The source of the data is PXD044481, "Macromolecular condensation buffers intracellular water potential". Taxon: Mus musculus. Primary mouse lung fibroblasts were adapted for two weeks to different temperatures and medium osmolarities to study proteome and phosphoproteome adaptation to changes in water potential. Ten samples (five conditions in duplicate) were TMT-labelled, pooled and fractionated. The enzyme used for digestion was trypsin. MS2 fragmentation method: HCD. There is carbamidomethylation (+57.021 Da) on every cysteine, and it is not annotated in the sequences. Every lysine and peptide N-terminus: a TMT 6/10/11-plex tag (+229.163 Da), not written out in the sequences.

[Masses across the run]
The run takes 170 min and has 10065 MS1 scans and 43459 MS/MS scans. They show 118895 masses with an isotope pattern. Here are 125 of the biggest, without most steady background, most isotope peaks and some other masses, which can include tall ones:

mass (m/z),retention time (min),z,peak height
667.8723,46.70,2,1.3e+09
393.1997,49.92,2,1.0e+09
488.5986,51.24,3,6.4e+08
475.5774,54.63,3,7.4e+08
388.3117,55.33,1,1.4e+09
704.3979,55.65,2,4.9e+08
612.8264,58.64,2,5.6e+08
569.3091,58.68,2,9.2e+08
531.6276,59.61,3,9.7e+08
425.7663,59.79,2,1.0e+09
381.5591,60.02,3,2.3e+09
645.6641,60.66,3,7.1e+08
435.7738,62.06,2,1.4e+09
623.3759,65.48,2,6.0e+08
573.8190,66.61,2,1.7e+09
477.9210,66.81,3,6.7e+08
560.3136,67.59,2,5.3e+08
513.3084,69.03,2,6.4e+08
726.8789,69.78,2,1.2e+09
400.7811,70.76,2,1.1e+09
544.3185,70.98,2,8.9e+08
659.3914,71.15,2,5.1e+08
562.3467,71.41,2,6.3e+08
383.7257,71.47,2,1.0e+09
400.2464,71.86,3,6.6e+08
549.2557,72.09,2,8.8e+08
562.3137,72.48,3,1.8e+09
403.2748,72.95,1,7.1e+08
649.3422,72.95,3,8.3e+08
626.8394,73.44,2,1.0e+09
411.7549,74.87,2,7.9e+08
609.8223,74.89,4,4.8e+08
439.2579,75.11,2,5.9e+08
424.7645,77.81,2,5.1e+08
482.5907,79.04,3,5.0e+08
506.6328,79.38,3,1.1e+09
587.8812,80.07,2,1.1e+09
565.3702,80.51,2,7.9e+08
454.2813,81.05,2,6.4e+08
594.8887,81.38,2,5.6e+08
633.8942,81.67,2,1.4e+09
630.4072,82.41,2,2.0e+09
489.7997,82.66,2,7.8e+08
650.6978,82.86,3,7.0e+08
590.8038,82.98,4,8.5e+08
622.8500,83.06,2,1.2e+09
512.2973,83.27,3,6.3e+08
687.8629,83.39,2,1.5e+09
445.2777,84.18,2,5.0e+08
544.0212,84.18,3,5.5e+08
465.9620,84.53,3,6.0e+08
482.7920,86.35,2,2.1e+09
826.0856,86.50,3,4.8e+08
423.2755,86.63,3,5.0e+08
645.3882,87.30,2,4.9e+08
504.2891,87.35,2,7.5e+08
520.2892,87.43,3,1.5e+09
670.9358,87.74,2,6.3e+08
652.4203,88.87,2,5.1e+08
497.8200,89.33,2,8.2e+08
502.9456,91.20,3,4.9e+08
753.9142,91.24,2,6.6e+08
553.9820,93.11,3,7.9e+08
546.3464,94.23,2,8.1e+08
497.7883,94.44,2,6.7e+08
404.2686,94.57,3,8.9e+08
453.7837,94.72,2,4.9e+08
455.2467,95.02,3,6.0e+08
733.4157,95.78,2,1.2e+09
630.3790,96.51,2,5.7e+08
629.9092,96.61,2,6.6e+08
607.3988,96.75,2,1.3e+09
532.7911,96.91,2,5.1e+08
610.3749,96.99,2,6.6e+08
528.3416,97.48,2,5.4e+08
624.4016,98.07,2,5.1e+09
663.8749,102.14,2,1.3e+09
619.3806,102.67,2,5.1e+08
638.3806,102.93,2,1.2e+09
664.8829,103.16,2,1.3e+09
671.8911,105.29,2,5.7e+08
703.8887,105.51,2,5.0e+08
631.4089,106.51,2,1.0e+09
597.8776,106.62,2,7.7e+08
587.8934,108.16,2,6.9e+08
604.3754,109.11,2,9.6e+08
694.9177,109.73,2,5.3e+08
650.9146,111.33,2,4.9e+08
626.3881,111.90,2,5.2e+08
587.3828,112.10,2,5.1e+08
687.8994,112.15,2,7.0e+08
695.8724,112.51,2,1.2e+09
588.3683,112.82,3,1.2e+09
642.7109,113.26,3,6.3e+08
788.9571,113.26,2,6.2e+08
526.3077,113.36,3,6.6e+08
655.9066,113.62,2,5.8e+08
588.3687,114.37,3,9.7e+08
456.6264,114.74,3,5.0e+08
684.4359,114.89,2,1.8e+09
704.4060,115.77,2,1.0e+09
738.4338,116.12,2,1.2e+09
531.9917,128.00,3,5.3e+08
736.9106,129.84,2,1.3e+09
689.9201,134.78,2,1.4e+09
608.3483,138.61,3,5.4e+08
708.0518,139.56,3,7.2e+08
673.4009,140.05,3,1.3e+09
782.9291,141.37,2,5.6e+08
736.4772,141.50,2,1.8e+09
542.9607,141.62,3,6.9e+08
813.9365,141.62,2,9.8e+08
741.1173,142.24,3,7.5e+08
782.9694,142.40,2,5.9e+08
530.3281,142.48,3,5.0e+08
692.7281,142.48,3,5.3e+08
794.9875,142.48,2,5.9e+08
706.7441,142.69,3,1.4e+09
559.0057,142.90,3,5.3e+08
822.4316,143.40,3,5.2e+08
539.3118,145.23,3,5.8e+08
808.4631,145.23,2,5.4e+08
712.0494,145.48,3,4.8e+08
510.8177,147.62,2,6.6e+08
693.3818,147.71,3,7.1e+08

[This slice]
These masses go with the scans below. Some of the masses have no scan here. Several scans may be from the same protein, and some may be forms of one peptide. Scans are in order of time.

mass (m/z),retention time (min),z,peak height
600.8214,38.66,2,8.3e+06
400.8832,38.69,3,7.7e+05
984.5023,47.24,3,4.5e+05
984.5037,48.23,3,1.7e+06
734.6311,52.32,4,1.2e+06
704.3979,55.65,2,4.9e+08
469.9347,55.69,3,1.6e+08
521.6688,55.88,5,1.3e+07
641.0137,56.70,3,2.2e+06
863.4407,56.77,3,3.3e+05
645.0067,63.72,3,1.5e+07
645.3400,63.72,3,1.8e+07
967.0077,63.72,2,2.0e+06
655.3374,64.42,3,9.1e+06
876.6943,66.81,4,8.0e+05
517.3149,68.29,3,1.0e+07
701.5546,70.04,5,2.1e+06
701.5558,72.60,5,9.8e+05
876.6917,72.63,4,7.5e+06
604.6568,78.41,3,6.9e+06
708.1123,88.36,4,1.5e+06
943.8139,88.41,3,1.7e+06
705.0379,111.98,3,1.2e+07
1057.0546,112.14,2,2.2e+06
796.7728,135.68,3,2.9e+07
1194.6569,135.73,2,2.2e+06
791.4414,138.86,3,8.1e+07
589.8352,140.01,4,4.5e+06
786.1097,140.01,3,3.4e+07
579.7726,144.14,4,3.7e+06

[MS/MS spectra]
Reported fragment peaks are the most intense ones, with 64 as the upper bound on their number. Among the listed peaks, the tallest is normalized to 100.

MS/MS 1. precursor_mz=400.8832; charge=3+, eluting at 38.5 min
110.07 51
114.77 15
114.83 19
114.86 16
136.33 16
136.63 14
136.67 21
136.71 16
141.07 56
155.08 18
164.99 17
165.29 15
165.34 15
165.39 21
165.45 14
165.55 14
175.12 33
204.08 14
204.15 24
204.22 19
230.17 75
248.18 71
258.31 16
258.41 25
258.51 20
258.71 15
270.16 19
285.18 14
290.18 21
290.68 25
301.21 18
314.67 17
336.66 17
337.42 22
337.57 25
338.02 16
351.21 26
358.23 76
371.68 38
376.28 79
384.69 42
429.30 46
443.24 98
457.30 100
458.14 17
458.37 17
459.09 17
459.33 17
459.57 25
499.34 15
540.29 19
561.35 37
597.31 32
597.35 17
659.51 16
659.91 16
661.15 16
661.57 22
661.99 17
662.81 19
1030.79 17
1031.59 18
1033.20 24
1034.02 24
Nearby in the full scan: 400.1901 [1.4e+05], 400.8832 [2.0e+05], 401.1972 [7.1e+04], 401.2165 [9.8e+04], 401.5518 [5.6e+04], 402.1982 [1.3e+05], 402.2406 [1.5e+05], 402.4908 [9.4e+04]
Peptide matches: {"AGVM(ox)GPPGNR": "firm, 99%"}
Source protein: Collagen alpha-2(I) chain (Col1a2, Q01149)
Peak assignments:
175.12	y1
230.17	intact tag
301.21	b1
358.23	b2
429.30	a3
443.24	y4
457.30	b3
540.29	y5
597.31	y6
597.35	b5-CH4SO

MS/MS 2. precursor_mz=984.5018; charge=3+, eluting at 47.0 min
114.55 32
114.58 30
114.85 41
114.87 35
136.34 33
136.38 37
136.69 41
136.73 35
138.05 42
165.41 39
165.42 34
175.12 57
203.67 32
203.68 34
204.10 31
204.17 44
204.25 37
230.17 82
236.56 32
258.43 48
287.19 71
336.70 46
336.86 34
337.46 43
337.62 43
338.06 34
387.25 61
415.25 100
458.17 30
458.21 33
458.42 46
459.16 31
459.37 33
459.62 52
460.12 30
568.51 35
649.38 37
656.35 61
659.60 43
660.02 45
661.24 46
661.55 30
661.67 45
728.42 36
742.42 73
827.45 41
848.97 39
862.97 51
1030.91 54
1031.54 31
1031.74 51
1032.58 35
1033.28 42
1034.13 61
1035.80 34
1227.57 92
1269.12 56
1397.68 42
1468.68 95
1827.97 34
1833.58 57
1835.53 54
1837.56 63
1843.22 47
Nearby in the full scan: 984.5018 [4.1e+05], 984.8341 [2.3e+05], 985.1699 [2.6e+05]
Peptide matches: {"GQP(ox)GAQGVKGEP(ox)GAPGENGTP(ox)GQAGAR": "speculative, 25%", "GQP(ox)GAQGVKGEP(ox)GAP(ox)GENGTPGQAGAR": "speculative, 10%", "none of these": "fair, 65%"}
Source protein: Collagen alpha-2(I) chain (Col1a2, Q01149), if the peptide is right
Peak assignments, taking the likeliest candidate:
175.12	y1
230.17	intact tag
287.19	b1
387.25	a2
415.25	b2
649.38	b9 2+
656.35	b5
742.42	b11 2+
827.45	b13 2+
862.97	b14 2+
1227.57	y13
1269.12	y25 2+
1468.68	y16

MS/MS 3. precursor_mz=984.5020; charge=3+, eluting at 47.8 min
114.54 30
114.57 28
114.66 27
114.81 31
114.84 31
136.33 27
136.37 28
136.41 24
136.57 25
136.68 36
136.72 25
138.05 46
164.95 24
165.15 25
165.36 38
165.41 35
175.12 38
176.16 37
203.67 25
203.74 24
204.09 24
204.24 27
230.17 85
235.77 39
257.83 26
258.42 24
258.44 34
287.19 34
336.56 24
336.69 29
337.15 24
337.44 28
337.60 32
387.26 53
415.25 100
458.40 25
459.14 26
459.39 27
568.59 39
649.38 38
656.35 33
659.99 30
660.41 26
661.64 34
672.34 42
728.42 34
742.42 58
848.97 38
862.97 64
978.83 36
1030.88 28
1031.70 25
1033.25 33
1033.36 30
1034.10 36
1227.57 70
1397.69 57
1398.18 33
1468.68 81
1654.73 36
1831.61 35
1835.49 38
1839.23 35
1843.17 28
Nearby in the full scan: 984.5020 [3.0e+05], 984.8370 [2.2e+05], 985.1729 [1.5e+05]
Peptide matches: {"GQP(ox)GAQGVKGEP(ox)GAPGENGTP(ox)GQAGAR": "speculative, 35%", "none of these": "fair, 65%"}
Source protein: Collagen alpha-2(I) chain (Col1a2, Q01149), if the peptide is right
Peak assignments:
175.12	y1
230.17	intact tag
287.19	b1
387.26	a2
415.25	b2
649.38	b9 2+
672.34	y7
742.42	b11 2+
862.97	b14 2+
978.83	prec-NH3 3+
1227.57	y13
1468.68	y16
1654.73	y18

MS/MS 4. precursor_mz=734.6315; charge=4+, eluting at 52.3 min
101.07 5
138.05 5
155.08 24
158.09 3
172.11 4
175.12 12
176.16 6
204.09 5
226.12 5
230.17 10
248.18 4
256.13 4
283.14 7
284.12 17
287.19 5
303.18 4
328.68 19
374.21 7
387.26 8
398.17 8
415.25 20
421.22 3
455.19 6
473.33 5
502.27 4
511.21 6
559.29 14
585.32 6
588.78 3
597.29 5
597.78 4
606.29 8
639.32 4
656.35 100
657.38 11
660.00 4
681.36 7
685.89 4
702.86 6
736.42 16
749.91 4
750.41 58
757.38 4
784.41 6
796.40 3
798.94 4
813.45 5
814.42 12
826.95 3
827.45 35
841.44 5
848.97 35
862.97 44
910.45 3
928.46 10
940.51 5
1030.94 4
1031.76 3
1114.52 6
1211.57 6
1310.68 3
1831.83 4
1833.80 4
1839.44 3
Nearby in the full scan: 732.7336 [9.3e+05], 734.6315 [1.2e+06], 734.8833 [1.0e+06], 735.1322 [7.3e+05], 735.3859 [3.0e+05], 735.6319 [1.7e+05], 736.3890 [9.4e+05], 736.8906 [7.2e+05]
Peptide matches: no peptide assigned

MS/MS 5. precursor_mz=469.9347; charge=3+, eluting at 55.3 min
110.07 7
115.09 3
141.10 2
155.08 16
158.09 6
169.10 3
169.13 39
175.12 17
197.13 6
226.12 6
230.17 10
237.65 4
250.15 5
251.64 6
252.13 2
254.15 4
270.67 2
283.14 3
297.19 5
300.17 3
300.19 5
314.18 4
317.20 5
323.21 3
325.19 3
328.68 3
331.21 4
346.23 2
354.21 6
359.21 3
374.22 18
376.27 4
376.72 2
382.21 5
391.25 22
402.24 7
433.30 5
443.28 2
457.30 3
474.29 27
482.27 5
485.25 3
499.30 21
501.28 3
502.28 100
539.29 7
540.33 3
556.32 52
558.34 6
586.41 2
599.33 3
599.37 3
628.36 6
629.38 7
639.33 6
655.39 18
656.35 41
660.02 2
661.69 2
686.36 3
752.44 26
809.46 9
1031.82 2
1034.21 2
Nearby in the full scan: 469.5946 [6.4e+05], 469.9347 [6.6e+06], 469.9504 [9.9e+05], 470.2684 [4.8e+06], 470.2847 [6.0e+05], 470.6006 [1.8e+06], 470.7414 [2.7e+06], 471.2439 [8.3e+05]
Peptide matches: {"SGQPGPVGPAGVR": "firm, 99%"}
Source protein: Collagen alpha-2(I) chain (Col1a2, Q01149)
Peak assignments:
141.10	int(PA-CO)
155.08	int(PG)
158.09	y1-NH3
169.10	int(PA)
169.13	int(PV-CO)
175.12	y1
197.13	int(PV)
226.12	int(QP)
230.17	intact tag
250.15	y5 2+
252.13	int(PGP)
254.15	int(GPV)
283.14	int(GQP)
314.18	y3-NH3
317.20	b1
325.19	int(VGPA)
331.21	y3
346.23	a2
374.22	b2
376.72	y8 2+
402.24	y4
474.29	a3
482.27	y5-NH3
485.25	b3-NH3
499.30	y5
502.28	b3
539.29	y6-NH3
556.32	y6
599.33	b4
628.36	a5
639.33	b5-NH3
655.39	y7
656.35	b5
752.44	y8
809.46	y9

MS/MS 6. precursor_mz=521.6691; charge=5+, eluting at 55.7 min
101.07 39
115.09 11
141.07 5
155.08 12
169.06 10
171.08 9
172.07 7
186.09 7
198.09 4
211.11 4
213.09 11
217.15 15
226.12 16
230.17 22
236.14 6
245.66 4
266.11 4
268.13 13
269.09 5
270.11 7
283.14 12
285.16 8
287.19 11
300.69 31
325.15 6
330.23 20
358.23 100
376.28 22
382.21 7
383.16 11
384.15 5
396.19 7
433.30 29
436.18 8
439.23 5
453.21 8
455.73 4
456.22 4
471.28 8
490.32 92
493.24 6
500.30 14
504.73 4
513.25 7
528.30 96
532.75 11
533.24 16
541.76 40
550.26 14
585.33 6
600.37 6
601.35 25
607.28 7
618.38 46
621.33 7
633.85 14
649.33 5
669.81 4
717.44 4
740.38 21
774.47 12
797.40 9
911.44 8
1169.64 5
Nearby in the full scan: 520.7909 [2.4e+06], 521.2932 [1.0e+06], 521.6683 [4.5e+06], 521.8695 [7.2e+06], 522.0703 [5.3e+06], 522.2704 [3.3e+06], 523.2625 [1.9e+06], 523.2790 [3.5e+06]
Peptide matches: {"GAP(ox)GPDGNNGAQGPP(ox)GPQGVQGGK": "fair, 70%", "none of these": "speculative, 30%"}
Source protein: Collagen alpha-2(I) chain (Col1a2, Q01149), if the peptide is right
Peak assignments:
101.07	imm. Q
155.08	int(GP)
171.08	int(P(ox)G)
172.07	int(GN)
186.09	int(QG)
211.11	int(PP(ox))
213.09	int(PD)
217.15	y2 2+
226.12	int(PQ)
230.17	intact tag
245.66	y3 2+
268.13	int(P(ox)GP)
270.11	int(GPD)
283.14	int(QGP)
285.16	int(QGV)
287.19	b1
325.15	int(GPP(ox)G)
330.23	a2
358.23	b2
376.28	y1
382.21	int(PQGV)
383.16	int(P(ox)GPD)
384.15	int(PDGN)
396.19	int(QGPP(ox))
433.30	y2
453.21	int(P(ox)GPQG)
471.28	b3
490.32	y3
493.24	int(PP(ox)GPQ)
500.30	a4
528.30	b4
550.26	int(PP(ox)GPQG)
585.33	y10 2+
600.37	y4-H2O
601.35	y4-NH3
618.38	y4
633.85	y11 2+
717.44	y5
740.38	b6
774.47	y6
797.40	b7
911.44	b8
1169.64	y10

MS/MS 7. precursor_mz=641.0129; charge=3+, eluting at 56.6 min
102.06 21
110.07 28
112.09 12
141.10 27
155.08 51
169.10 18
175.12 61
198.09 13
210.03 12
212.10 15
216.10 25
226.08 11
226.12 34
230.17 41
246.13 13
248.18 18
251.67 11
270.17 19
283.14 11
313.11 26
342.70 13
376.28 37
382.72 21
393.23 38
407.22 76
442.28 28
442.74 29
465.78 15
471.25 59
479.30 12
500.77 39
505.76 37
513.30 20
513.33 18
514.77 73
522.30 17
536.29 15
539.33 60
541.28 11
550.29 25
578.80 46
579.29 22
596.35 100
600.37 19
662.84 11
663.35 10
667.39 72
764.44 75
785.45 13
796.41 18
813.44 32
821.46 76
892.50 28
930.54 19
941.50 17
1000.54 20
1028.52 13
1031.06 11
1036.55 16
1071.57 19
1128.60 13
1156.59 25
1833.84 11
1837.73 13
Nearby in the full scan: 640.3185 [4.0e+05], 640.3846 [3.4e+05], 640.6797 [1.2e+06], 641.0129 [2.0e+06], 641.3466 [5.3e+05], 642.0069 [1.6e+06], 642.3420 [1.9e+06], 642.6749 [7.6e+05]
Peptide matches: {"RGSPGEAGSAGPAGPPGLR via the M+1 peak": "firm, 99%"}
Source protein: Collagen alpha-2(I) chain (Col1a2, Q01149)
Peak assignments:
102.06	imm. E
112.09	imm. R-NH3
141.10	int(PA-CO)
155.08	int(PG)
169.10	int(PA)
175.12	y1
198.09	int(AGS-H2O)
216.10	int(AGS)
226.12	int(AGP)
230.17	intact tag
270.17	y5 2+
283.14	int(GPAG)
342.70	b5 2+
382.72	y8 2+
407.22	b6 2+
442.28	y4
442.74	b7 2+
471.25	b8 2+
505.76	b9-H2O 2+
513.30	b3-NH3
514.77	b9 2+
522.30	y5-NH3
539.33	y5
541.28	b10-H2O 2+
550.29	b10 2+
578.80	b11 2+
596.35	y6
662.84	b13 2+
667.39	y7
764.44	y8
785.45	a6
796.41	b6-NH3
813.44	b6
821.46	y9
892.50	y10
941.50	b8
1036.55	y12
1128.60	a11
1156.59	b11

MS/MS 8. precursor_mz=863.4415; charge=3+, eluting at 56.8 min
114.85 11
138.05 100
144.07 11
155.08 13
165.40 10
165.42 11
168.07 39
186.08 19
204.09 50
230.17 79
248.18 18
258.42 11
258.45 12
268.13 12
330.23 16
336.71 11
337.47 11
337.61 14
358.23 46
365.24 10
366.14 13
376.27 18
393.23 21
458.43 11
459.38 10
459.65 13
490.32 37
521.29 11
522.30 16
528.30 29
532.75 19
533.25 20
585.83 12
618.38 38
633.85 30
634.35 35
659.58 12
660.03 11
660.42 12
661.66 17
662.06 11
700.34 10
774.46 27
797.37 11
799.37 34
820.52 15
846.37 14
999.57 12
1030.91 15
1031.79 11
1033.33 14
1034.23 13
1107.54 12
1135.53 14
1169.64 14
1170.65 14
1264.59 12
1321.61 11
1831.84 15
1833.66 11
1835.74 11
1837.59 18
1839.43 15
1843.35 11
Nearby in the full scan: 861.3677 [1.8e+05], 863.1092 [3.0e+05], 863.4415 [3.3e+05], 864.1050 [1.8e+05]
Peptide matches: {"GAPGPDGNNGAQGPP(ox)GPQGVQGGK": "speculative, 20%", "GAP(ox)GPDGNNGAQGPPGPQGVQGGK": "speculative, 15%", "none of these": "fair, 65%"}
Source protein: Collagen alpha-2(I) chain (Col1a2, Q01149), if the peptide is right
Peak assignments, taking the likeliest candidate:
230.17	intact tag
268.13	int(GPP(ox))
330.23	a2
358.23	b2
376.27	y1
490.32	y3
618.38	y4
633.85	y11 2+
634.35	y11 2+ isotope
774.46	y6
999.57	y8
1107.54	y22-NH3 2+
1169.64	y10
1170.65	y10 isotope

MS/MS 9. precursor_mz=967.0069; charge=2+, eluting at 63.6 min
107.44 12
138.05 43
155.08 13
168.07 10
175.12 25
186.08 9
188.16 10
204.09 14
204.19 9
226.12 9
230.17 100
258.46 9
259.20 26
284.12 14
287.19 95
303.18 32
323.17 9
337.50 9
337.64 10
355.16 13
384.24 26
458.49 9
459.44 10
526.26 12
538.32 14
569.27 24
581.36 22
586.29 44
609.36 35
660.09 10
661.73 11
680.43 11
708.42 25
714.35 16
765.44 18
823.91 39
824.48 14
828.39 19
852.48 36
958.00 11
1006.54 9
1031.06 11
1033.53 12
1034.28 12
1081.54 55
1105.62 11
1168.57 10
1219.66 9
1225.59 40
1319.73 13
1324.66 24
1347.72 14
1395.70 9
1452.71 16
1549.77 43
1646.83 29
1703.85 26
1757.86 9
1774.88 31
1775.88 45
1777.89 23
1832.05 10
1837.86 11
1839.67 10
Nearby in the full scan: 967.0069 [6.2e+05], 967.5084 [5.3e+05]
Peptide matches: {"GPPGAVGSPGVNGAPGEAGR": "firm, 99%"}
Source protein: Collagen alpha-2(I) chain (Col1a2, Q01149)
Peak assignments:
155.08	int(PG)
175.12	y1
226.12	int(PGA)
230.17	intact tag
259.20	a1
284.12	int(PGE)
287.19	b1
303.18	y3
323.17	int(PPGA)
355.16	int(APGE)
384.24	b2
538.32	b4
569.27	y6-NH3
581.36	a5
586.29	y6
609.36	b5
680.43	a6
708.42	b6
714.35	y8
765.44	b7
823.91	y19 2+
824.48	a8
828.39	y9
852.48	b8
958.00	prec-H2O 2+
1006.54	b10
1081.54	y12
1105.62	b11
1168.57	y13
1219.66	b12
1225.59	y14
1319.73	a14
1324.66	y15
1347.72	b14
1395.70	y16
1452.71	y17
1549.77	y18
1646.83	y19

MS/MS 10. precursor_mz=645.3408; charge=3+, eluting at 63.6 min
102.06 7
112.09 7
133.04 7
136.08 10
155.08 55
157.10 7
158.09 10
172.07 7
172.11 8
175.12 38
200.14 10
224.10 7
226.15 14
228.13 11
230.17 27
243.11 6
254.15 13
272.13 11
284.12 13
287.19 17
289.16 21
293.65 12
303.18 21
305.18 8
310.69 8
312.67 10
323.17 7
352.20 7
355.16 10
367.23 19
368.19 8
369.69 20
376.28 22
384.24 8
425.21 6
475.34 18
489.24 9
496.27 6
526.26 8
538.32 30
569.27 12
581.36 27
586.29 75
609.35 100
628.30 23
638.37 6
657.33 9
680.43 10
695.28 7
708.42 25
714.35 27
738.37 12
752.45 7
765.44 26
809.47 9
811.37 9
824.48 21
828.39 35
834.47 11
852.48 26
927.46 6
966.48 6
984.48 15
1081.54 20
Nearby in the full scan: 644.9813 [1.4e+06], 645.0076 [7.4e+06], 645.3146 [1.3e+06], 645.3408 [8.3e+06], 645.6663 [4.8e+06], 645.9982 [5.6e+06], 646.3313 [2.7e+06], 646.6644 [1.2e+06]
Peptide matches: {"GPPGAVGSPGVNGAPGEAGR via the M+1 peak": "firm, 99%"}
Source protein: Collagen alpha-2(I) chain (Col1a2, Q01149)
Peak assignments:
102.06	imm. E
112.09	imm. R-NH3
155.08	int(PG)
157.10	int(VG)
158.09	y1-NH3
172.07	int(NG)
175.12	y1
228.13	int(GAV)
230.17	intact tag
243.11	int(NGA)
254.15	int(PGV)
284.12	int(PGE)
287.19	b1
293.65	y6 2+
303.18	y3
323.17	int(PPGA)
355.16	int(APGE)
368.19	int(PGVN)
384.24	b2
425.21	int(PGVNG)
489.24	y5
538.32	b4
569.27	y6-NH3
581.36	a5
586.29	y6
609.35	b5
657.33	y7
680.43	a6
708.42	b6
714.35	y8
765.44	b7
811.37	y9-NH3
824.48	a8
828.39	y9
834.47	b8-H2O
852.48	b8
927.46	y10
966.48	y11-H2O
984.48	y11
1081.54	y12

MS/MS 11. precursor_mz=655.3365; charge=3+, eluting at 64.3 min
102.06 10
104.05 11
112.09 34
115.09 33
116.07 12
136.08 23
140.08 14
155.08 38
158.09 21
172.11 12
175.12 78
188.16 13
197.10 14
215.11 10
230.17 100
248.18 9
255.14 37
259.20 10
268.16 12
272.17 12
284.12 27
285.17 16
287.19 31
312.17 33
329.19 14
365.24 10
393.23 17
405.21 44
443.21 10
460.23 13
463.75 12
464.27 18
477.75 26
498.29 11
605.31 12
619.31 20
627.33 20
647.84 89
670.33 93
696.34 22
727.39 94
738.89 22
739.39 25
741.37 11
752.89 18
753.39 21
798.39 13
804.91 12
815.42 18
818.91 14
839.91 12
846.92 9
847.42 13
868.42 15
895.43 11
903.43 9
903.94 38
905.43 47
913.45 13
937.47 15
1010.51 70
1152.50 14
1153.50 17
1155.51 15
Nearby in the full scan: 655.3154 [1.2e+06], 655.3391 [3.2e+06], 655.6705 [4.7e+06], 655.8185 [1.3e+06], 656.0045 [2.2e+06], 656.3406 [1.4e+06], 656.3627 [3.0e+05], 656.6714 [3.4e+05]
Peptide matches: {"GPNGDAGRPGEPGLMGPR": "firm, 99%"}
Source protein: Collagen alpha-2(I) chain (Col1a2, Q01149)
Peak assignments:
102.06	imm. E
104.05	imm. M
112.09	imm. R-NH3
155.08	int(PG)
158.09	y1-NH3
175.12	y1
230.17	intact tag
255.14	y2-NH3
259.20	a1
268.16	int(PGL)
272.17	y2
284.12	int(PGE)
285.17	int(AGR)
287.19	b1
312.17	y3-NH3
329.19	y3
443.21	y4-NH3
460.23	y4
477.75	b8 2+
498.29	b3
619.31	b11 2+
647.84	y13 2+
670.33	b5
696.34	b13 2+
727.39	y7
741.37	b6
752.89	b14 2+
753.39	b14 2+ isotope
798.39	b7
846.92	b16 2+
847.42	b16 2+ isotope
913.45	y9
937.47	b8-NH3
1010.51	y10

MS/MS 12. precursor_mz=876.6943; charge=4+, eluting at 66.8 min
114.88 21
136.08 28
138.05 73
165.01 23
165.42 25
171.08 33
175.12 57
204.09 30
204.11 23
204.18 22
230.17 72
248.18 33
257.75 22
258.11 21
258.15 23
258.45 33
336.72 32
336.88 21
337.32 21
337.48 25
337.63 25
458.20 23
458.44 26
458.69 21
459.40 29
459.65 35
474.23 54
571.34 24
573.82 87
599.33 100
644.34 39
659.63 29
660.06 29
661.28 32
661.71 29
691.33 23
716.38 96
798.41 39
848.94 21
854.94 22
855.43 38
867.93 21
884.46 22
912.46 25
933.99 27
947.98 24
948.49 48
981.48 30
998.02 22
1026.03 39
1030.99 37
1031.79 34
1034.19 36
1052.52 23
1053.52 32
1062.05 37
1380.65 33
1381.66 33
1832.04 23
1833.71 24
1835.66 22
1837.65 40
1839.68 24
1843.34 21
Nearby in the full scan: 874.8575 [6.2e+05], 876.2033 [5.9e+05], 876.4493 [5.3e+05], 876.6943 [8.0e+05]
Peptide matches: {"GPSGAP(ox)GPDGNKGEAGAVGAPGSAGASGPGGLP(ox)GER": "speculative, 35%", "none of these": "fair, 65%"}
Source protein: Collagen alpha-2(I) chain (Col1a2, Q01149), if the peptide is right
Peak assignments:
175.12	y1
230.17	intact tag
258.11	int(GEA)
474.23	y4
571.34	a5
599.33	b5
644.34	y6
798.41	y8
855.43	y9
912.46	b16 2+
947.98	b17 2+
948.49	b17 2+ isotope
981.48	b9
1026.03	b19 2+
1052.52	y12-H2O

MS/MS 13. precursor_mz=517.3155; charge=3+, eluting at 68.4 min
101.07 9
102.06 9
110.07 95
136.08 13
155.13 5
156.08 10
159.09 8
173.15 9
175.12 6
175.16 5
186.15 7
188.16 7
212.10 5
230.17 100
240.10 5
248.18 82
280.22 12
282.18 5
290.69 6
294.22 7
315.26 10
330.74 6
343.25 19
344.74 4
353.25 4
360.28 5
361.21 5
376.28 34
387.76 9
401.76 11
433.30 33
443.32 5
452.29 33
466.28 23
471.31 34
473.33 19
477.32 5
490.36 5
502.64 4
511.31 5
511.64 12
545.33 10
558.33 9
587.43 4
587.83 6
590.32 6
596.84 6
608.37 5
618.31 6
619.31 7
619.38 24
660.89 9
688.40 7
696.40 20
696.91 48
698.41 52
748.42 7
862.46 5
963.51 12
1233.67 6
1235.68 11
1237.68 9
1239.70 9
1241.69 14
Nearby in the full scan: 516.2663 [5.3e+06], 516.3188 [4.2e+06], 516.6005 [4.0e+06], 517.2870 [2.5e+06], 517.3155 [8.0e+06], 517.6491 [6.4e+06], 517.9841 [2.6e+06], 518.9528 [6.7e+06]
Peptide matches: {"KTNEWGK": "firm, 99%"}
Source protein: Collagen alpha-2(I) chain (Col1a2, Q01149)
Peak assignments:
102.06	imm. E
159.09	imm. W
230.17	intact tag
294.22	b1 2+
344.74	b2 2+
376.28	y1
401.76	b3 2+
433.30	y2
466.28	b4 2+
511.31	prec-H2O 3+
511.64	prec-NH3 3+
587.43	b1
587.83	b6 2+
619.38	y3
748.42	y4
862.46	y5
963.51	y6

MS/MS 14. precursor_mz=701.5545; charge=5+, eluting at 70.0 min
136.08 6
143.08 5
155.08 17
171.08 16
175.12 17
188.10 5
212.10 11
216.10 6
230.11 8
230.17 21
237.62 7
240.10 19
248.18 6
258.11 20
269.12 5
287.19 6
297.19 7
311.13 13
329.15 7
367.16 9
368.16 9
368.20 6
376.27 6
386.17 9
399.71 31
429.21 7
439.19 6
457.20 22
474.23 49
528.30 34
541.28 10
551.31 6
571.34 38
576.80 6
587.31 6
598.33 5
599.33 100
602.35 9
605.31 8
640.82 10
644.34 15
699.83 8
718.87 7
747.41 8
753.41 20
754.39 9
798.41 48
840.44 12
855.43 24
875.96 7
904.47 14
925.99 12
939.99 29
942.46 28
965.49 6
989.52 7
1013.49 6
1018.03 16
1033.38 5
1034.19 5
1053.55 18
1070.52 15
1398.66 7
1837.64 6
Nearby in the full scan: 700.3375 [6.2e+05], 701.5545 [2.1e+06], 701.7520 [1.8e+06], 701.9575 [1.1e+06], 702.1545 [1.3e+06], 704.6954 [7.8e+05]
Peptide matches: {"GPSGAPGPDGNKGEAGAVGAP(ox)GSAGASGPGGLP(ox)GER": "fair, 70%", "none of these": "speculative, 30%"}
Source protein: Collagen alpha-2(I) chain (Col1a2, Q01149), if the peptide is right
Peak assignments:
143.08	int(P(ox)G-CO)
155.08	int(PG)
171.08	int(P(ox)G)
175.12	y1
212.10	int(GPG)
216.10	int(SGA)
230.17	intact tag
237.62	y4 2+
240.10	int(GEA-H2O)
258.11	int(GEA)
269.12	int(GPGG)
287.19	b1
329.15	int(EAGA)
367.16	int(PGPD)
386.17	int(P(ox)GSAG)
399.71	y8 2+
457.20	y4-NH3
474.23	y4
528.30	b4
571.34	a5
587.31	y5
599.33	b5
644.34	y6
699.83	y16 2+
747.41	b12 2+
753.41	b7
798.41	y8
840.44	b14 2+
855.43	y9
875.96	b15 2+
904.47	b16 2+
939.99	b17 2+
942.46	y10
965.49	b9
989.52	b18 2+
1013.49	y11
1018.03	b19 2+
1053.55	b20 2+
1070.52	y12
1398.66	y16

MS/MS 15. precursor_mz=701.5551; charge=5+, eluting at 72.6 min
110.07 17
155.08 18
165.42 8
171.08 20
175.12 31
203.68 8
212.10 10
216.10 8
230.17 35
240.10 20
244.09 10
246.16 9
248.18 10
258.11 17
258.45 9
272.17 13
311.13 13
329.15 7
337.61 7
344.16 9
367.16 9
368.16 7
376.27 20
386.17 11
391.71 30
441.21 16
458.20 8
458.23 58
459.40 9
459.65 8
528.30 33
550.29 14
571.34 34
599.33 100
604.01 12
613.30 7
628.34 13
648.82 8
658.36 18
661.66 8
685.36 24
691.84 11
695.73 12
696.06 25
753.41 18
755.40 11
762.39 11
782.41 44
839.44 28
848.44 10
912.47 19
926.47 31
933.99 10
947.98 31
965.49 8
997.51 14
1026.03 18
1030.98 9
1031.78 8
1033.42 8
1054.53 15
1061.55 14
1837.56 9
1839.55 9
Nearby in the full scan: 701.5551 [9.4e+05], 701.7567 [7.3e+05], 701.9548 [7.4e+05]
Peptide matches: {"GPSGAPGP(ox)DGNKGEAGAVGAP(ox)GSAGASGPGGLPGER": "speculative, 35%", "GPSGAP(ox)GPDGNKGEAGAVGAP(ox)GSAGASGPGGLPGER": "speculative, 15%", "none of these": "tentative, 50%"}
Source protein: Collagen alpha-2(I) chain (Col1a2, Q01149), if the peptide is right
Peak assignments, taking the likeliest candidate:
155.08	int(PG)
171.08	int(GP(ox))
175.12	y1
212.10	int(GPG)
216.10	int(SGA)
230.17	intact tag
240.10	int(GEA-H2O)
258.11	int(GEA)
329.15	int(EAGA)
386.17	int(P(ox)GSAG)
391.71	y8 2+
441.21	y4-NH3
458.23	y4
528.30	b4
571.34	a5
599.33	b5
628.34	y6
685.36	y7
691.84	y16 2+
753.41	b7
755.40	b12 2+
782.41	y8
839.44	y9
848.44	b14 2+
912.47	b16 2+
926.47	y10
947.98	b17 2+
997.51	y11
1026.03	b19 2+
1054.53	y12
1061.55	b20 2+

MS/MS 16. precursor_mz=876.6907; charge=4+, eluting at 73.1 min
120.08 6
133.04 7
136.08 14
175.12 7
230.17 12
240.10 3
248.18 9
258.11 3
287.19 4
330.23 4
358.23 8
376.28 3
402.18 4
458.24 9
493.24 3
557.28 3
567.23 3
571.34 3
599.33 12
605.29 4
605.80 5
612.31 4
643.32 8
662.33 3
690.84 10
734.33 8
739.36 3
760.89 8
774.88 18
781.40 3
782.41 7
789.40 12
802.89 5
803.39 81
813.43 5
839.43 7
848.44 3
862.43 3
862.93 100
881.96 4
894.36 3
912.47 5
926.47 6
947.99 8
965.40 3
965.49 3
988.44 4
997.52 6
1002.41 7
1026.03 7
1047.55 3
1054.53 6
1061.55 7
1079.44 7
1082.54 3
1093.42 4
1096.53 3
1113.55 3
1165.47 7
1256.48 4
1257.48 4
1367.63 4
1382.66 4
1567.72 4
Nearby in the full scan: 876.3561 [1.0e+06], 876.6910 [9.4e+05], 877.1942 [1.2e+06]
Peptide matches: {"GPSGAP(ox)GPDGNKGEAGAVGAP(ox)GSAGASGPGGLPGER": "speculative, 35%", "none of these": "fair, 65%"}
Source protein: Collagen alpha-2(I) chain (Col1a2, Q01149), if the peptide is right
Peak assignments:
175.12	y1
230.17	intact tag
287.19	b1
458.24	y4
571.34	a5
599.33	b5
782.41	y8
839.43	y9
848.44	b14 2+
912.47	b16 2+
926.47	y10
947.99	b17 2+
1026.03	b19 2+
1054.53	y12
1061.55	b20 2+
1382.66	y16

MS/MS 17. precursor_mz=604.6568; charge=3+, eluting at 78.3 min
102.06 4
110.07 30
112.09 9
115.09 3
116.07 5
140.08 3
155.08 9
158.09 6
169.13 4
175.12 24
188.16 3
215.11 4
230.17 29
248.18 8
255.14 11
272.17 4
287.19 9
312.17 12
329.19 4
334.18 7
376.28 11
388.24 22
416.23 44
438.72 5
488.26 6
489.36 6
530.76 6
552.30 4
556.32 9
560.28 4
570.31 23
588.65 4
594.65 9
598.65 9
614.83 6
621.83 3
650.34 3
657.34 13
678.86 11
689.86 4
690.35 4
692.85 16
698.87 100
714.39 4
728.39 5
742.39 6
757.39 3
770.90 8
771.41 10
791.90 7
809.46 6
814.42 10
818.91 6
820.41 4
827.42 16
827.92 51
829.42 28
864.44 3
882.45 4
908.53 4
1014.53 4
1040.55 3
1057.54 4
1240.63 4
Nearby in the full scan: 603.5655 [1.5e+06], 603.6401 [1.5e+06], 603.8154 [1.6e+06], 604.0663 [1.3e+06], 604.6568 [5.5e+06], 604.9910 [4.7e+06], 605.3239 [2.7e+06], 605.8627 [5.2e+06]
Peptide matches: no peptide assigned

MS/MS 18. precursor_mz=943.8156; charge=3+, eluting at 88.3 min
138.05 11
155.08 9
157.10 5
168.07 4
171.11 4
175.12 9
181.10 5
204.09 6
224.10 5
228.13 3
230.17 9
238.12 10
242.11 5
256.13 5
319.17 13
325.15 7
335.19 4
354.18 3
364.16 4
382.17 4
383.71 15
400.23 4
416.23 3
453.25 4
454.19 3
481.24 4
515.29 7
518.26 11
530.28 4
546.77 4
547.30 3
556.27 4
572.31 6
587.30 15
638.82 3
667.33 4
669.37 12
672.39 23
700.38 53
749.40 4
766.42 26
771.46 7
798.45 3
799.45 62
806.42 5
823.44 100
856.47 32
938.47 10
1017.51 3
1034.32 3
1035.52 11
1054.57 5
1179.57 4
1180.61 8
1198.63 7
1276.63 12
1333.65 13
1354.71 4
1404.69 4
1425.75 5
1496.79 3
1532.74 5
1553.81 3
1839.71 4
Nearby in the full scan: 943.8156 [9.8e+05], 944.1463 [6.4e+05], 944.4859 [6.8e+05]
Peptide matches: {"GENGIVGPTGSVGAAGPSGPN(deam)GPPGPVGSR": "firm, 99%"}
Source protein: Collagen alpha-2(I) chain (Col1a2, Q01149)
Peak assignments:
155.08	int(GP)
157.10	int(VG)
171.11	int(GI)
175.12	y1
224.10	int(GPS-H2O)
228.13	int(VGA)
230.17	intact tag
238.12	int(GPT-H2O)
242.11	int(GPS)
256.13	int(GPT)
319.17	y3
335.19	y7 2+
383.71	y8 2+
400.23	y4-H2O
416.23	b2
454.19	int(PSGPN(deam))
515.29	y5
518.26	y11 2+
530.28	b3
546.77	y12 2+
572.31	y6
587.30	b4
638.82	y14 2+
667.33	y15 2+
669.37	y7
672.39	a5
700.38	b5
749.40	y8-NH3
766.42	y8
771.46	a6
799.45	b6
806.42	y9-NH3
823.44	y9
856.47	b7
938.47	y10
1017.51	y11-H2O
1035.52	y11
1054.57	b9
1179.57	y13
1180.61	b11-H2O
1198.63	b11
1276.63	y14
1333.65	y15
1354.71	b13
1404.69	y16
1425.75	b14
1496.79	b15
1532.74	y18
1553.81	b16

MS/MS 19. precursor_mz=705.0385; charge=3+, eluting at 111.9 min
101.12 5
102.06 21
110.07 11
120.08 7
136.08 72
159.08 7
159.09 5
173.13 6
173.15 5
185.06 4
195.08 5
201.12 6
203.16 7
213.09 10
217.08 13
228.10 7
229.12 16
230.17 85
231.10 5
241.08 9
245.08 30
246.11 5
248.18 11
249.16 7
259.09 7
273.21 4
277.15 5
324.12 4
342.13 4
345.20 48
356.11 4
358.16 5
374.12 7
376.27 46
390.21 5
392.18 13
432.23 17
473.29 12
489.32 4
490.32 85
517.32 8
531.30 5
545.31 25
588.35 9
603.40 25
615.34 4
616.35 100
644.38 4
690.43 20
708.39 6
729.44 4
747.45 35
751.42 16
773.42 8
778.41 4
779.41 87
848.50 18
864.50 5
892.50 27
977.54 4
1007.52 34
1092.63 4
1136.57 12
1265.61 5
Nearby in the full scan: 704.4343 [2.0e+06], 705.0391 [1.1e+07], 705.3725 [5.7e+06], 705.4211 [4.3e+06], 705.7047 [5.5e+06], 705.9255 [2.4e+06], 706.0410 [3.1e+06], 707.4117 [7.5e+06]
Peptide matches: {"N(deam)SIAYLDEETGSLNK": "firm, 99%"}
Source protein: Collagen alpha-2(I) chain (Col1a2, Q01149)
Peak assignments:
102.06	imm. E
136.08	imm. Y
159.08	int(TG)
173.13	int(SI-CO)
201.12	int(SI)
213.09	int(ET-H2O)
217.08	int(DE-CO)
228.10	int(TGS-H2O)
229.12	int(LD)
230.17	intact tag
231.10	int(ET)
241.08	int(EE-H2O)
245.08	int(DE)
246.11	int(TGS)
249.16	int(YL-CO)
259.09	int(EE)
277.15	int(YL)
345.20	b1
356.11	int(DEE-H2O)
358.16	int(LDE)
374.12	int(DEE)
376.27	y1
392.18	int(YLD)
432.23	b2
473.29	y2-NH3
490.32	y2
517.32	a3
545.31	b3
588.35	a4
603.40	y3
616.35	b4
690.43	y4
729.44	y5-H2O
747.45	y5
751.42	a5
779.41	b5
848.50	y6
864.50	a6
892.50	b6
977.54	y7
1007.52	b7
1136.57	b8
1265.61	b9

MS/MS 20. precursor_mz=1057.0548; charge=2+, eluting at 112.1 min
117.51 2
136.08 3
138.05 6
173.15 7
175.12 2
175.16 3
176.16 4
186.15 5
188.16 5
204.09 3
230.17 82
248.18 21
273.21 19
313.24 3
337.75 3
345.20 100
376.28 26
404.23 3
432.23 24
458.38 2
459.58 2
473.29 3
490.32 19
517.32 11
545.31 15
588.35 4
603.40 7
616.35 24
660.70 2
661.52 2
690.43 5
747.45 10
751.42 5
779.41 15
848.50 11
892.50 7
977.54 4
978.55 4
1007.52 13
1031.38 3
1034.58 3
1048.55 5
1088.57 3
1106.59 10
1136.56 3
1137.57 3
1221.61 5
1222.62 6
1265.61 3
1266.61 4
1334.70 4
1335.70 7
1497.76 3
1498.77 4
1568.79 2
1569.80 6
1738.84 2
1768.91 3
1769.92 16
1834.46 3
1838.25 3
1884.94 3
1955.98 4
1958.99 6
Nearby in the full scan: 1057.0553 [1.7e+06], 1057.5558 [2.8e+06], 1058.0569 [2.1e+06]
Same neutral mass as scan 19, at another charge and at about the same time. Recurring here: that scan's b9, y1, y2, y3, y4, y5, y6 and y7.
Peptide matches: {"N(deam)SIAYLDEETGSLNK": "firm, 99%"}
Source protein: Collagen alpha-2(I) chain (Col1a2, Q01149)
Peak assignments:
136.08	imm. Y
230.17	intact tag
345.20	b1
376.28	y1
404.23	a2
432.23	b2
473.29	y2-NH3
490.32	y2
517.32	a3
545.31	b3
588.35	a4
603.40	y3
616.35	b4
690.43	y4
747.45	y5
751.42	a5
779.41	b5
848.50	y6
892.50	b6
977.54	y7
978.55	y7 isotope
1007.52	b7
1048.55	prec-NH3 2+
1088.57	y8-H2O
1106.59	y8
1136.56	b8
1137.57	b8 isotope
1221.61	y9
1222.62	y9 isotope
1265.61	b9
1266.61	b9 isotope
1334.70	y10
1335.70	y10 isotope
1497.76	y11
1498.77	y11 isotope
1568.79	y12
1768.91	y14

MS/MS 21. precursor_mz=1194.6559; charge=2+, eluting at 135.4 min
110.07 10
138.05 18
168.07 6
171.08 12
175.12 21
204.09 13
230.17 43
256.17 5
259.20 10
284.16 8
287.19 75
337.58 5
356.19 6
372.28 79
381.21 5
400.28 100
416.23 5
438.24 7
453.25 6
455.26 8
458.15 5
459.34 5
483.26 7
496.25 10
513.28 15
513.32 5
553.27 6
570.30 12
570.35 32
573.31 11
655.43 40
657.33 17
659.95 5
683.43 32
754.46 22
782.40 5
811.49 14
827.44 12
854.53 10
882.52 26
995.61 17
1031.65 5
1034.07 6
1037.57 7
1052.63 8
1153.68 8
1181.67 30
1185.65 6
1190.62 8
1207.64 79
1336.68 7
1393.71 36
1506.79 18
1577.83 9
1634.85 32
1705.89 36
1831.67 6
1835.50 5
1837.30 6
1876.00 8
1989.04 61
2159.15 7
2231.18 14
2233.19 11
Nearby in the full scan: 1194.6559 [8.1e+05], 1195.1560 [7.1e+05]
Peptide matches: {"GLP(ox)GIAGALGEP(ox)GPLGISGPP(ox)GAR": "fair, 75%", "none of these": "speculative, 25%"}
Source protein: Collagen alpha-2(I) chain (Col1a2, Q01149), if the peptide is right
Peak assignments:
171.08	int(P(ox)G)
175.12	y1
230.17	intact tag
259.20	a1
284.16	int(LP(ox)G)
287.19	b1
372.28	a2
381.21	int(P(ox)GPL)
400.28	b2
416.23	y4
438.24	int(P(ox)GPLG)
483.26	int(P(ox)GIAGA)
496.25	y5-NH3
513.28	y5
513.32	b3
553.27	y6-NH3
570.30	y6
570.35	b4
655.43	a5
657.33	y7
683.43	b5
754.46	b6
811.49	b7
827.44	y9
854.53	a8
882.52	b8
995.61	b9
1037.57	y11
1052.63	b10
1153.68	a11
1181.67	b11
1185.65	prec-H2O 2+
1190.62	y13-NH3
1207.64	y13
1336.68	y14
1393.71	y15
1506.79	y16
1577.83	y17
1634.85	y18
1705.89	y19
1876.00	y21
1989.04	y22

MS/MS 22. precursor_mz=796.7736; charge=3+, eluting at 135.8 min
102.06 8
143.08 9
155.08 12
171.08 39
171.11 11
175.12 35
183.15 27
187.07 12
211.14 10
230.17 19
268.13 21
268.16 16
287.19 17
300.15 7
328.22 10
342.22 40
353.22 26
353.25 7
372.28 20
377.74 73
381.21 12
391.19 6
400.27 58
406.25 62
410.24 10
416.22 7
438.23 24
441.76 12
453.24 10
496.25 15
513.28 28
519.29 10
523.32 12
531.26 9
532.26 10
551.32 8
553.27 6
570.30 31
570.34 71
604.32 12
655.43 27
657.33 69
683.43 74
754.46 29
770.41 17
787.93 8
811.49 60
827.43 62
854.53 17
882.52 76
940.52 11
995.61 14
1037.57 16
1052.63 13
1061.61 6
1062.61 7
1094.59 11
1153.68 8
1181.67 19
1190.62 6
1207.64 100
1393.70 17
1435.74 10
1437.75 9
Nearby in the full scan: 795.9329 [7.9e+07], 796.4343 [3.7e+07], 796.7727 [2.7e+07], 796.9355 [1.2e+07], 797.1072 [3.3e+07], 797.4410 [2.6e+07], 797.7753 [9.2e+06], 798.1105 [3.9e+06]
Peptide matches: {"GLP(ox)GIAGALGEP(ox)GPLGISGPP(ox)GAR": "fair, 75%", "none of these": "speculative, 25%"}
Source protein: Collagen alpha-2(I) chain (Col1a2, Q01149), if the peptide is right
Peak assignments:
102.06	imm. E
143.08	int(P(ox)G-CO)
155.08	int(GP)
171.08	int(P(ox)G)
171.11	int(GI)
175.12	y1
183.15	int(PL-CO)
187.07	int(GE)
211.14	int(PL)
230.17	intact tag
268.13	int(P(ox)GP)
268.16	int(GPL)
287.19	b1
300.15	int(LGE)
372.28	a2
381.21	int(P(ox)GPL)
400.27	b2
416.22	y4
438.23	int(P(ox)GPLG)
496.25	y5-NH3
513.28	y5
519.29	y11 2+
551.32	int(P(ox)GPLGI)
553.27	y6-NH3
570.30	y6
570.34	b4
604.32	y13 2+
655.43	a5
657.33	y7
683.43	b5
754.46	b6
770.41	y8
811.49	b7
827.43	y9
854.53	a8
882.52	b8
940.52	y10
995.61	b9
1037.57	y11
1052.63	b10
1094.59	y12
1153.68	a11
1181.67	b11
1190.62	y13-NH3
1207.64	y13
1393.70	y15

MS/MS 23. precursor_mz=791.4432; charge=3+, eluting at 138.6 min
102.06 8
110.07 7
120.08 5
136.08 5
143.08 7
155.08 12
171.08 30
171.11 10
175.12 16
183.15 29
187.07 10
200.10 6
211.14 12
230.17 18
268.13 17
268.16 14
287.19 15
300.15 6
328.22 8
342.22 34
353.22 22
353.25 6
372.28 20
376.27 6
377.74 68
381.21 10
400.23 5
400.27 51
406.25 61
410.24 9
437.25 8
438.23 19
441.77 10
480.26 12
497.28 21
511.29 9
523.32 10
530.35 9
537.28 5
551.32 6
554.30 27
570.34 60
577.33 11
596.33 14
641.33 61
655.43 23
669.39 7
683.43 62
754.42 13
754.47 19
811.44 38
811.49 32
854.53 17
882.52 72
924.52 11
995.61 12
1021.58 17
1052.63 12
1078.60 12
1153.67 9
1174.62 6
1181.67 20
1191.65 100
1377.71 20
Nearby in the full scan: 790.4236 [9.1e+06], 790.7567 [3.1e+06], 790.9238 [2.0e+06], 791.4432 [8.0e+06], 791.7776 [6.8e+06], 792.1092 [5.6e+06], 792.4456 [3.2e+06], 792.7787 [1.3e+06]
Peptide matches: {"GLP(ox)GIAGALGEP(ox)GPLGISGPPGAR": "fair, 75%", "none of these": "speculative, 25%"}
Source protein: Collagen alpha-2(I) chain (Col1a2, Q01149), if the peptide is right
Peak assignments:
102.06	imm. E
143.08	int(P(ox)G-CO)
155.08	int(GP)
171.08	int(P(ox)G)
171.11	int(GI)
175.12	y1
183.15	int(PL-CO)
187.07	int(GE)
200.10	int(AGA)
211.14	int(PL)
230.17	intact tag
268.13	int(P(ox)GP)
268.16	int(GPL)
287.19	b1
300.15	int(LGE)
372.28	a2
381.21	int(P(ox)GPL)
400.23	y4
400.27	b2
438.23	int(P(ox)GPLG)
480.26	y5-NH3
497.28	y5
511.29	y11 2+
537.28	y6-NH3
551.32	int(P(ox)GPLGI)
554.30	y6
570.34	b4
596.33	y13 2+
641.33	y7
655.43	a5
683.43	b5
754.42	y8
754.47	b6
811.44	y9
811.49	b7
854.53	a8
882.52	b8
924.52	y10
995.61	b9
1021.58	y11
1052.63	b10
1078.60	y12
1153.67	a11
1174.62	y13-NH3
1181.67	b11
1191.65	y13
1377.71	y15

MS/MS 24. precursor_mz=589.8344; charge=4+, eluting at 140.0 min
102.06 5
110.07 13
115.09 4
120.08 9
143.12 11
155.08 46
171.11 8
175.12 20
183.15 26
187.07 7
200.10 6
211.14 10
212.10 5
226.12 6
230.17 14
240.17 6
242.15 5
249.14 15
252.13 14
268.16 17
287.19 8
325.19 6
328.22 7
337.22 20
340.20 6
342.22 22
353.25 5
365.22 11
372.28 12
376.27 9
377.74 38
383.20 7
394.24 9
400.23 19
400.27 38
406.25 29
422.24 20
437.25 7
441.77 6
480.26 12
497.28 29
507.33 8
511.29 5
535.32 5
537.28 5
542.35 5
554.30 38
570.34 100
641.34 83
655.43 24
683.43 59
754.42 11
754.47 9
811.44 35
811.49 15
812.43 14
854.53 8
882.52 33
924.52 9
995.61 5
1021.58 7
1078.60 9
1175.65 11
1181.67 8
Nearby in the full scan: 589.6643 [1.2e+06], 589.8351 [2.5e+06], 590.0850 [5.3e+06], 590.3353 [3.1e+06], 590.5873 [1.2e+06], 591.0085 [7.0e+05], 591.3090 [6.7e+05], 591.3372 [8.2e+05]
Peptide matches: {"GLP(ox)GIAGALGEPGPLGISGPPGAR": "fair, 75%", "none of these": "speculative, 25%"}
Source protein: Collagen alpha-2(I) chain (Col1a2, Q01149), if the peptide is right
Peak assignments:
102.06	imm. E
143.12	int(GI-CO)
155.08	int(PG)
171.11	int(GI)
175.12	y1
183.15	int(PL-CO)
187.07	int(GE)
200.10	int(AGA)
211.14	int(PL)
226.12	int(PGA)
230.17	intact tag
242.15	int(GIA)
249.14	y5 2+
252.13	int(PGP)
268.16	int(GPL)
287.19	b1
325.19	int(GPLG)
365.22	int(PGPL)
372.28	a2
383.20	y4-NH3
400.23	y4
400.27	b2
422.24	int(PGPLG)
480.26	y5-NH3
497.28	y5
511.29	y11 2+
535.32	int(PGPLGI)
537.28	y6-NH3
542.35	a4
554.30	y6
570.34	b4
641.34	y7
655.43	a5
683.43	b5
754.42	y8
754.47	b6
811.44	y9
811.49	b7
854.53	a8
882.52	b8
924.52	y10
995.61	b9
1021.58	y11
1078.60	y12
1175.65	y13
1181.67	b11

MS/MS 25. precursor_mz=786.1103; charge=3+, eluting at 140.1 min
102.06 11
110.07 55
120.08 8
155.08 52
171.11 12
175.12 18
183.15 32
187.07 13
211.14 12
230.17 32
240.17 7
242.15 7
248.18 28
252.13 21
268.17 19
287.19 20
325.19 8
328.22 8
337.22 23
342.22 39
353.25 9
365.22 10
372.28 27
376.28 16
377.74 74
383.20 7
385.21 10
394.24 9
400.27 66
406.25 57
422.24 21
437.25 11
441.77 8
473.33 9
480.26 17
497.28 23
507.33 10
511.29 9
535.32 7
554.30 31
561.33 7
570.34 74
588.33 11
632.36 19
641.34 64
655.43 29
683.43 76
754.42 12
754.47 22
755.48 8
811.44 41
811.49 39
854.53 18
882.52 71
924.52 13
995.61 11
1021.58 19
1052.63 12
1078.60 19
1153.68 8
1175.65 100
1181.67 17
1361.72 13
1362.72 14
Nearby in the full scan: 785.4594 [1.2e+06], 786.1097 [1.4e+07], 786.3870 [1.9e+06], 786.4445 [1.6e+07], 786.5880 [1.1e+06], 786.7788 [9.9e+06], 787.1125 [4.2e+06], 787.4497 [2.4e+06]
Peptide matches: {"GLP(ox)GIAGALGEPGPLGISGPPGAR": "fair, 75%", "none of these": "speculative, 25%"}
Source protein: Collagen alpha-2(I) chain (Col1a2, Q01149), if the peptide is right
Peak assignments:
102.06	imm. E
155.08	int(PG)
171.11	int(GI)
175.12	y1
183.15	int(PL-CO)
187.07	int(GE)
211.14	int(PL)
230.17	intact tag
242.15	int(GIA)
252.13	int(PGP)
268.17	int(GPL)
287.19	b1
325.19	int(GPLG)
365.22	int(PGPL)
372.28	a2
383.20	y4-NH3
400.27	b2
422.24	int(PGPLG)
480.26	y5-NH3
497.28	y5
511.29	y11 2+
535.32	int(PGPLGI)
554.30	y6
570.34	b4
588.33	y13 2+
641.34	y7
655.43	a5
683.43	b5
754.42	y8
754.47	b6
811.44	y9
811.49	b7
854.53	a8
882.52	b8
924.52	y10
995.61	b9
1021.58	y11
1052.63	b10
1078.60	y12
1153.68	a11
1175.65	y13
1181.67	b11
1361.72	y15
1362.72	y15 isotope

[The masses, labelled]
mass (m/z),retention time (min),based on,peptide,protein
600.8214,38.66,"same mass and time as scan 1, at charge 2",AGVM(ox)GPPGNR,Col1a2
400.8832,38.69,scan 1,AGVM(ox)GPPGNR,Col1a2
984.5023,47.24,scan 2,GQP(ox)GAQGVKGEP(ox)GAPGENGTP(ox)GQAGAR (only a guess),"Col1a2, if the peptide is right"
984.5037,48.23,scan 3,GQP(ox)GAQGVKGEP(ox)GAPGENGTP(ox)GQAGAR (only a guess),"Col1a2, if the peptide is right"
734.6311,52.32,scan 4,unlabelled,-
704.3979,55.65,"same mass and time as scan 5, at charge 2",SGQPGPVGPAGVR,Col1a2
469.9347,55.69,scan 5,SGQPGPVGPAGVR,Col1a2
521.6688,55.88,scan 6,GAP(ox)GPDGNNGAQGPP(ox)GPQGVQGGK (uncertain),"Col1a2, if the peptide is right"
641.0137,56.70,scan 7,RGSPGEAGSAGPAGPPGLR via the M+1 peak,Col1a2
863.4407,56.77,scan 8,GAPGPDGNNGAQGPP(ox)GPQGVQGGK (only a guess),"Col1a2, if the peptide is right"
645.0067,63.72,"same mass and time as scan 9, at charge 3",GPPGAVGSPGVNGAPGEAGR,Col1a2
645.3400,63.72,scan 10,GPPGAVGSPGVNGAPGEAGR via the M+1 peak,Col1a2
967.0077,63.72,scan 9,GPPGAVGSPGVNGAPGEAGR,Col1a2
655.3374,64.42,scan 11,GPNGDAGRPGEPGLMGPR,Col1a2
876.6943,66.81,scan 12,GPSGAP(ox)GPDGNKGEAGAVGAPGSAGASGPGGLP(ox)GER (only a guess),"Col1a2, if the peptide is right"
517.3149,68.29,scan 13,KTNEWGK,Col1a2
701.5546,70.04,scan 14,GPSGAPGPDGNKGEAGAVGAP(ox)GSAGASGPGGLP(ox)GER (uncertain),"Col1a2, if the peptide is right"
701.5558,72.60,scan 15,GPSGAPGP(ox)DGNKGEAGAVGAP(ox)GSAGASGPGGLPGER (only a guess),"Col1a2, if the peptide is right"
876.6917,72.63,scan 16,GPSGAP(ox)GPDGNKGEAGAVGAP(ox)GSAGASGPGGLPGER (only a guess),"Col1a2, if the peptide is right"
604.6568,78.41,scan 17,unlabelled,-
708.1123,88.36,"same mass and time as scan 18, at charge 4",GENGIVGPTGSVGAAGPSGPN(deam)GPPGPVGSR,Col1a2
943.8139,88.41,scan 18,GENGIVGPTGSVGAAGPSGPN(deam)GPPGPVGSR,Col1a2
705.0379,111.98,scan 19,N(deam)SIAYLDEETGSLNK,Col1a2
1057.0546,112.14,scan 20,N(deam)SIAYLDEETGSLNK,Col1a2
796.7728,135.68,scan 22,GLP(ox)GIAGALGEP(ox)GPLGISGPP(ox)GAR (uncertain),"Col1a2, if the peptide is right"
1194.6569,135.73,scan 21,GLP(ox)GIAGALGEP(ox)GPLGISGPP(ox)GAR (uncertain),"Col1a2, if the peptide is right"
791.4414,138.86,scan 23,GLP(ox)GIAGALGEP(ox)GPLGISGPPGAR (uncertain),"Col1a2, if the peptide is right"
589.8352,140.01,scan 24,GLP(ox)GIAGALGEPGPLGISGPPGAR (uncertain),"Col1a2, if the peptide is right"
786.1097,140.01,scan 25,GLP(ox)GIAGALGEPGPLGISGPPGAR (uncertain),"Col1a2, if the peptide is right"
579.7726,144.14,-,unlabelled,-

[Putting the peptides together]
- Scans 1, 5, 7, 9, 10, 11, 13, 18, 19 and 20: 8 peptides of Collagen alpha-2(I) chain (Col1a2, Q01149). These scans cover residues 387-405, 420-429, 439-456, 754-783, 913-932, 1074-1086, 1280-1294 and 1326-1332 of its 1372 residues. Scans 2, 3, 6, 8, 12, 14, 15, 16, 21, 22, 23, 24 and 25 may belong here too.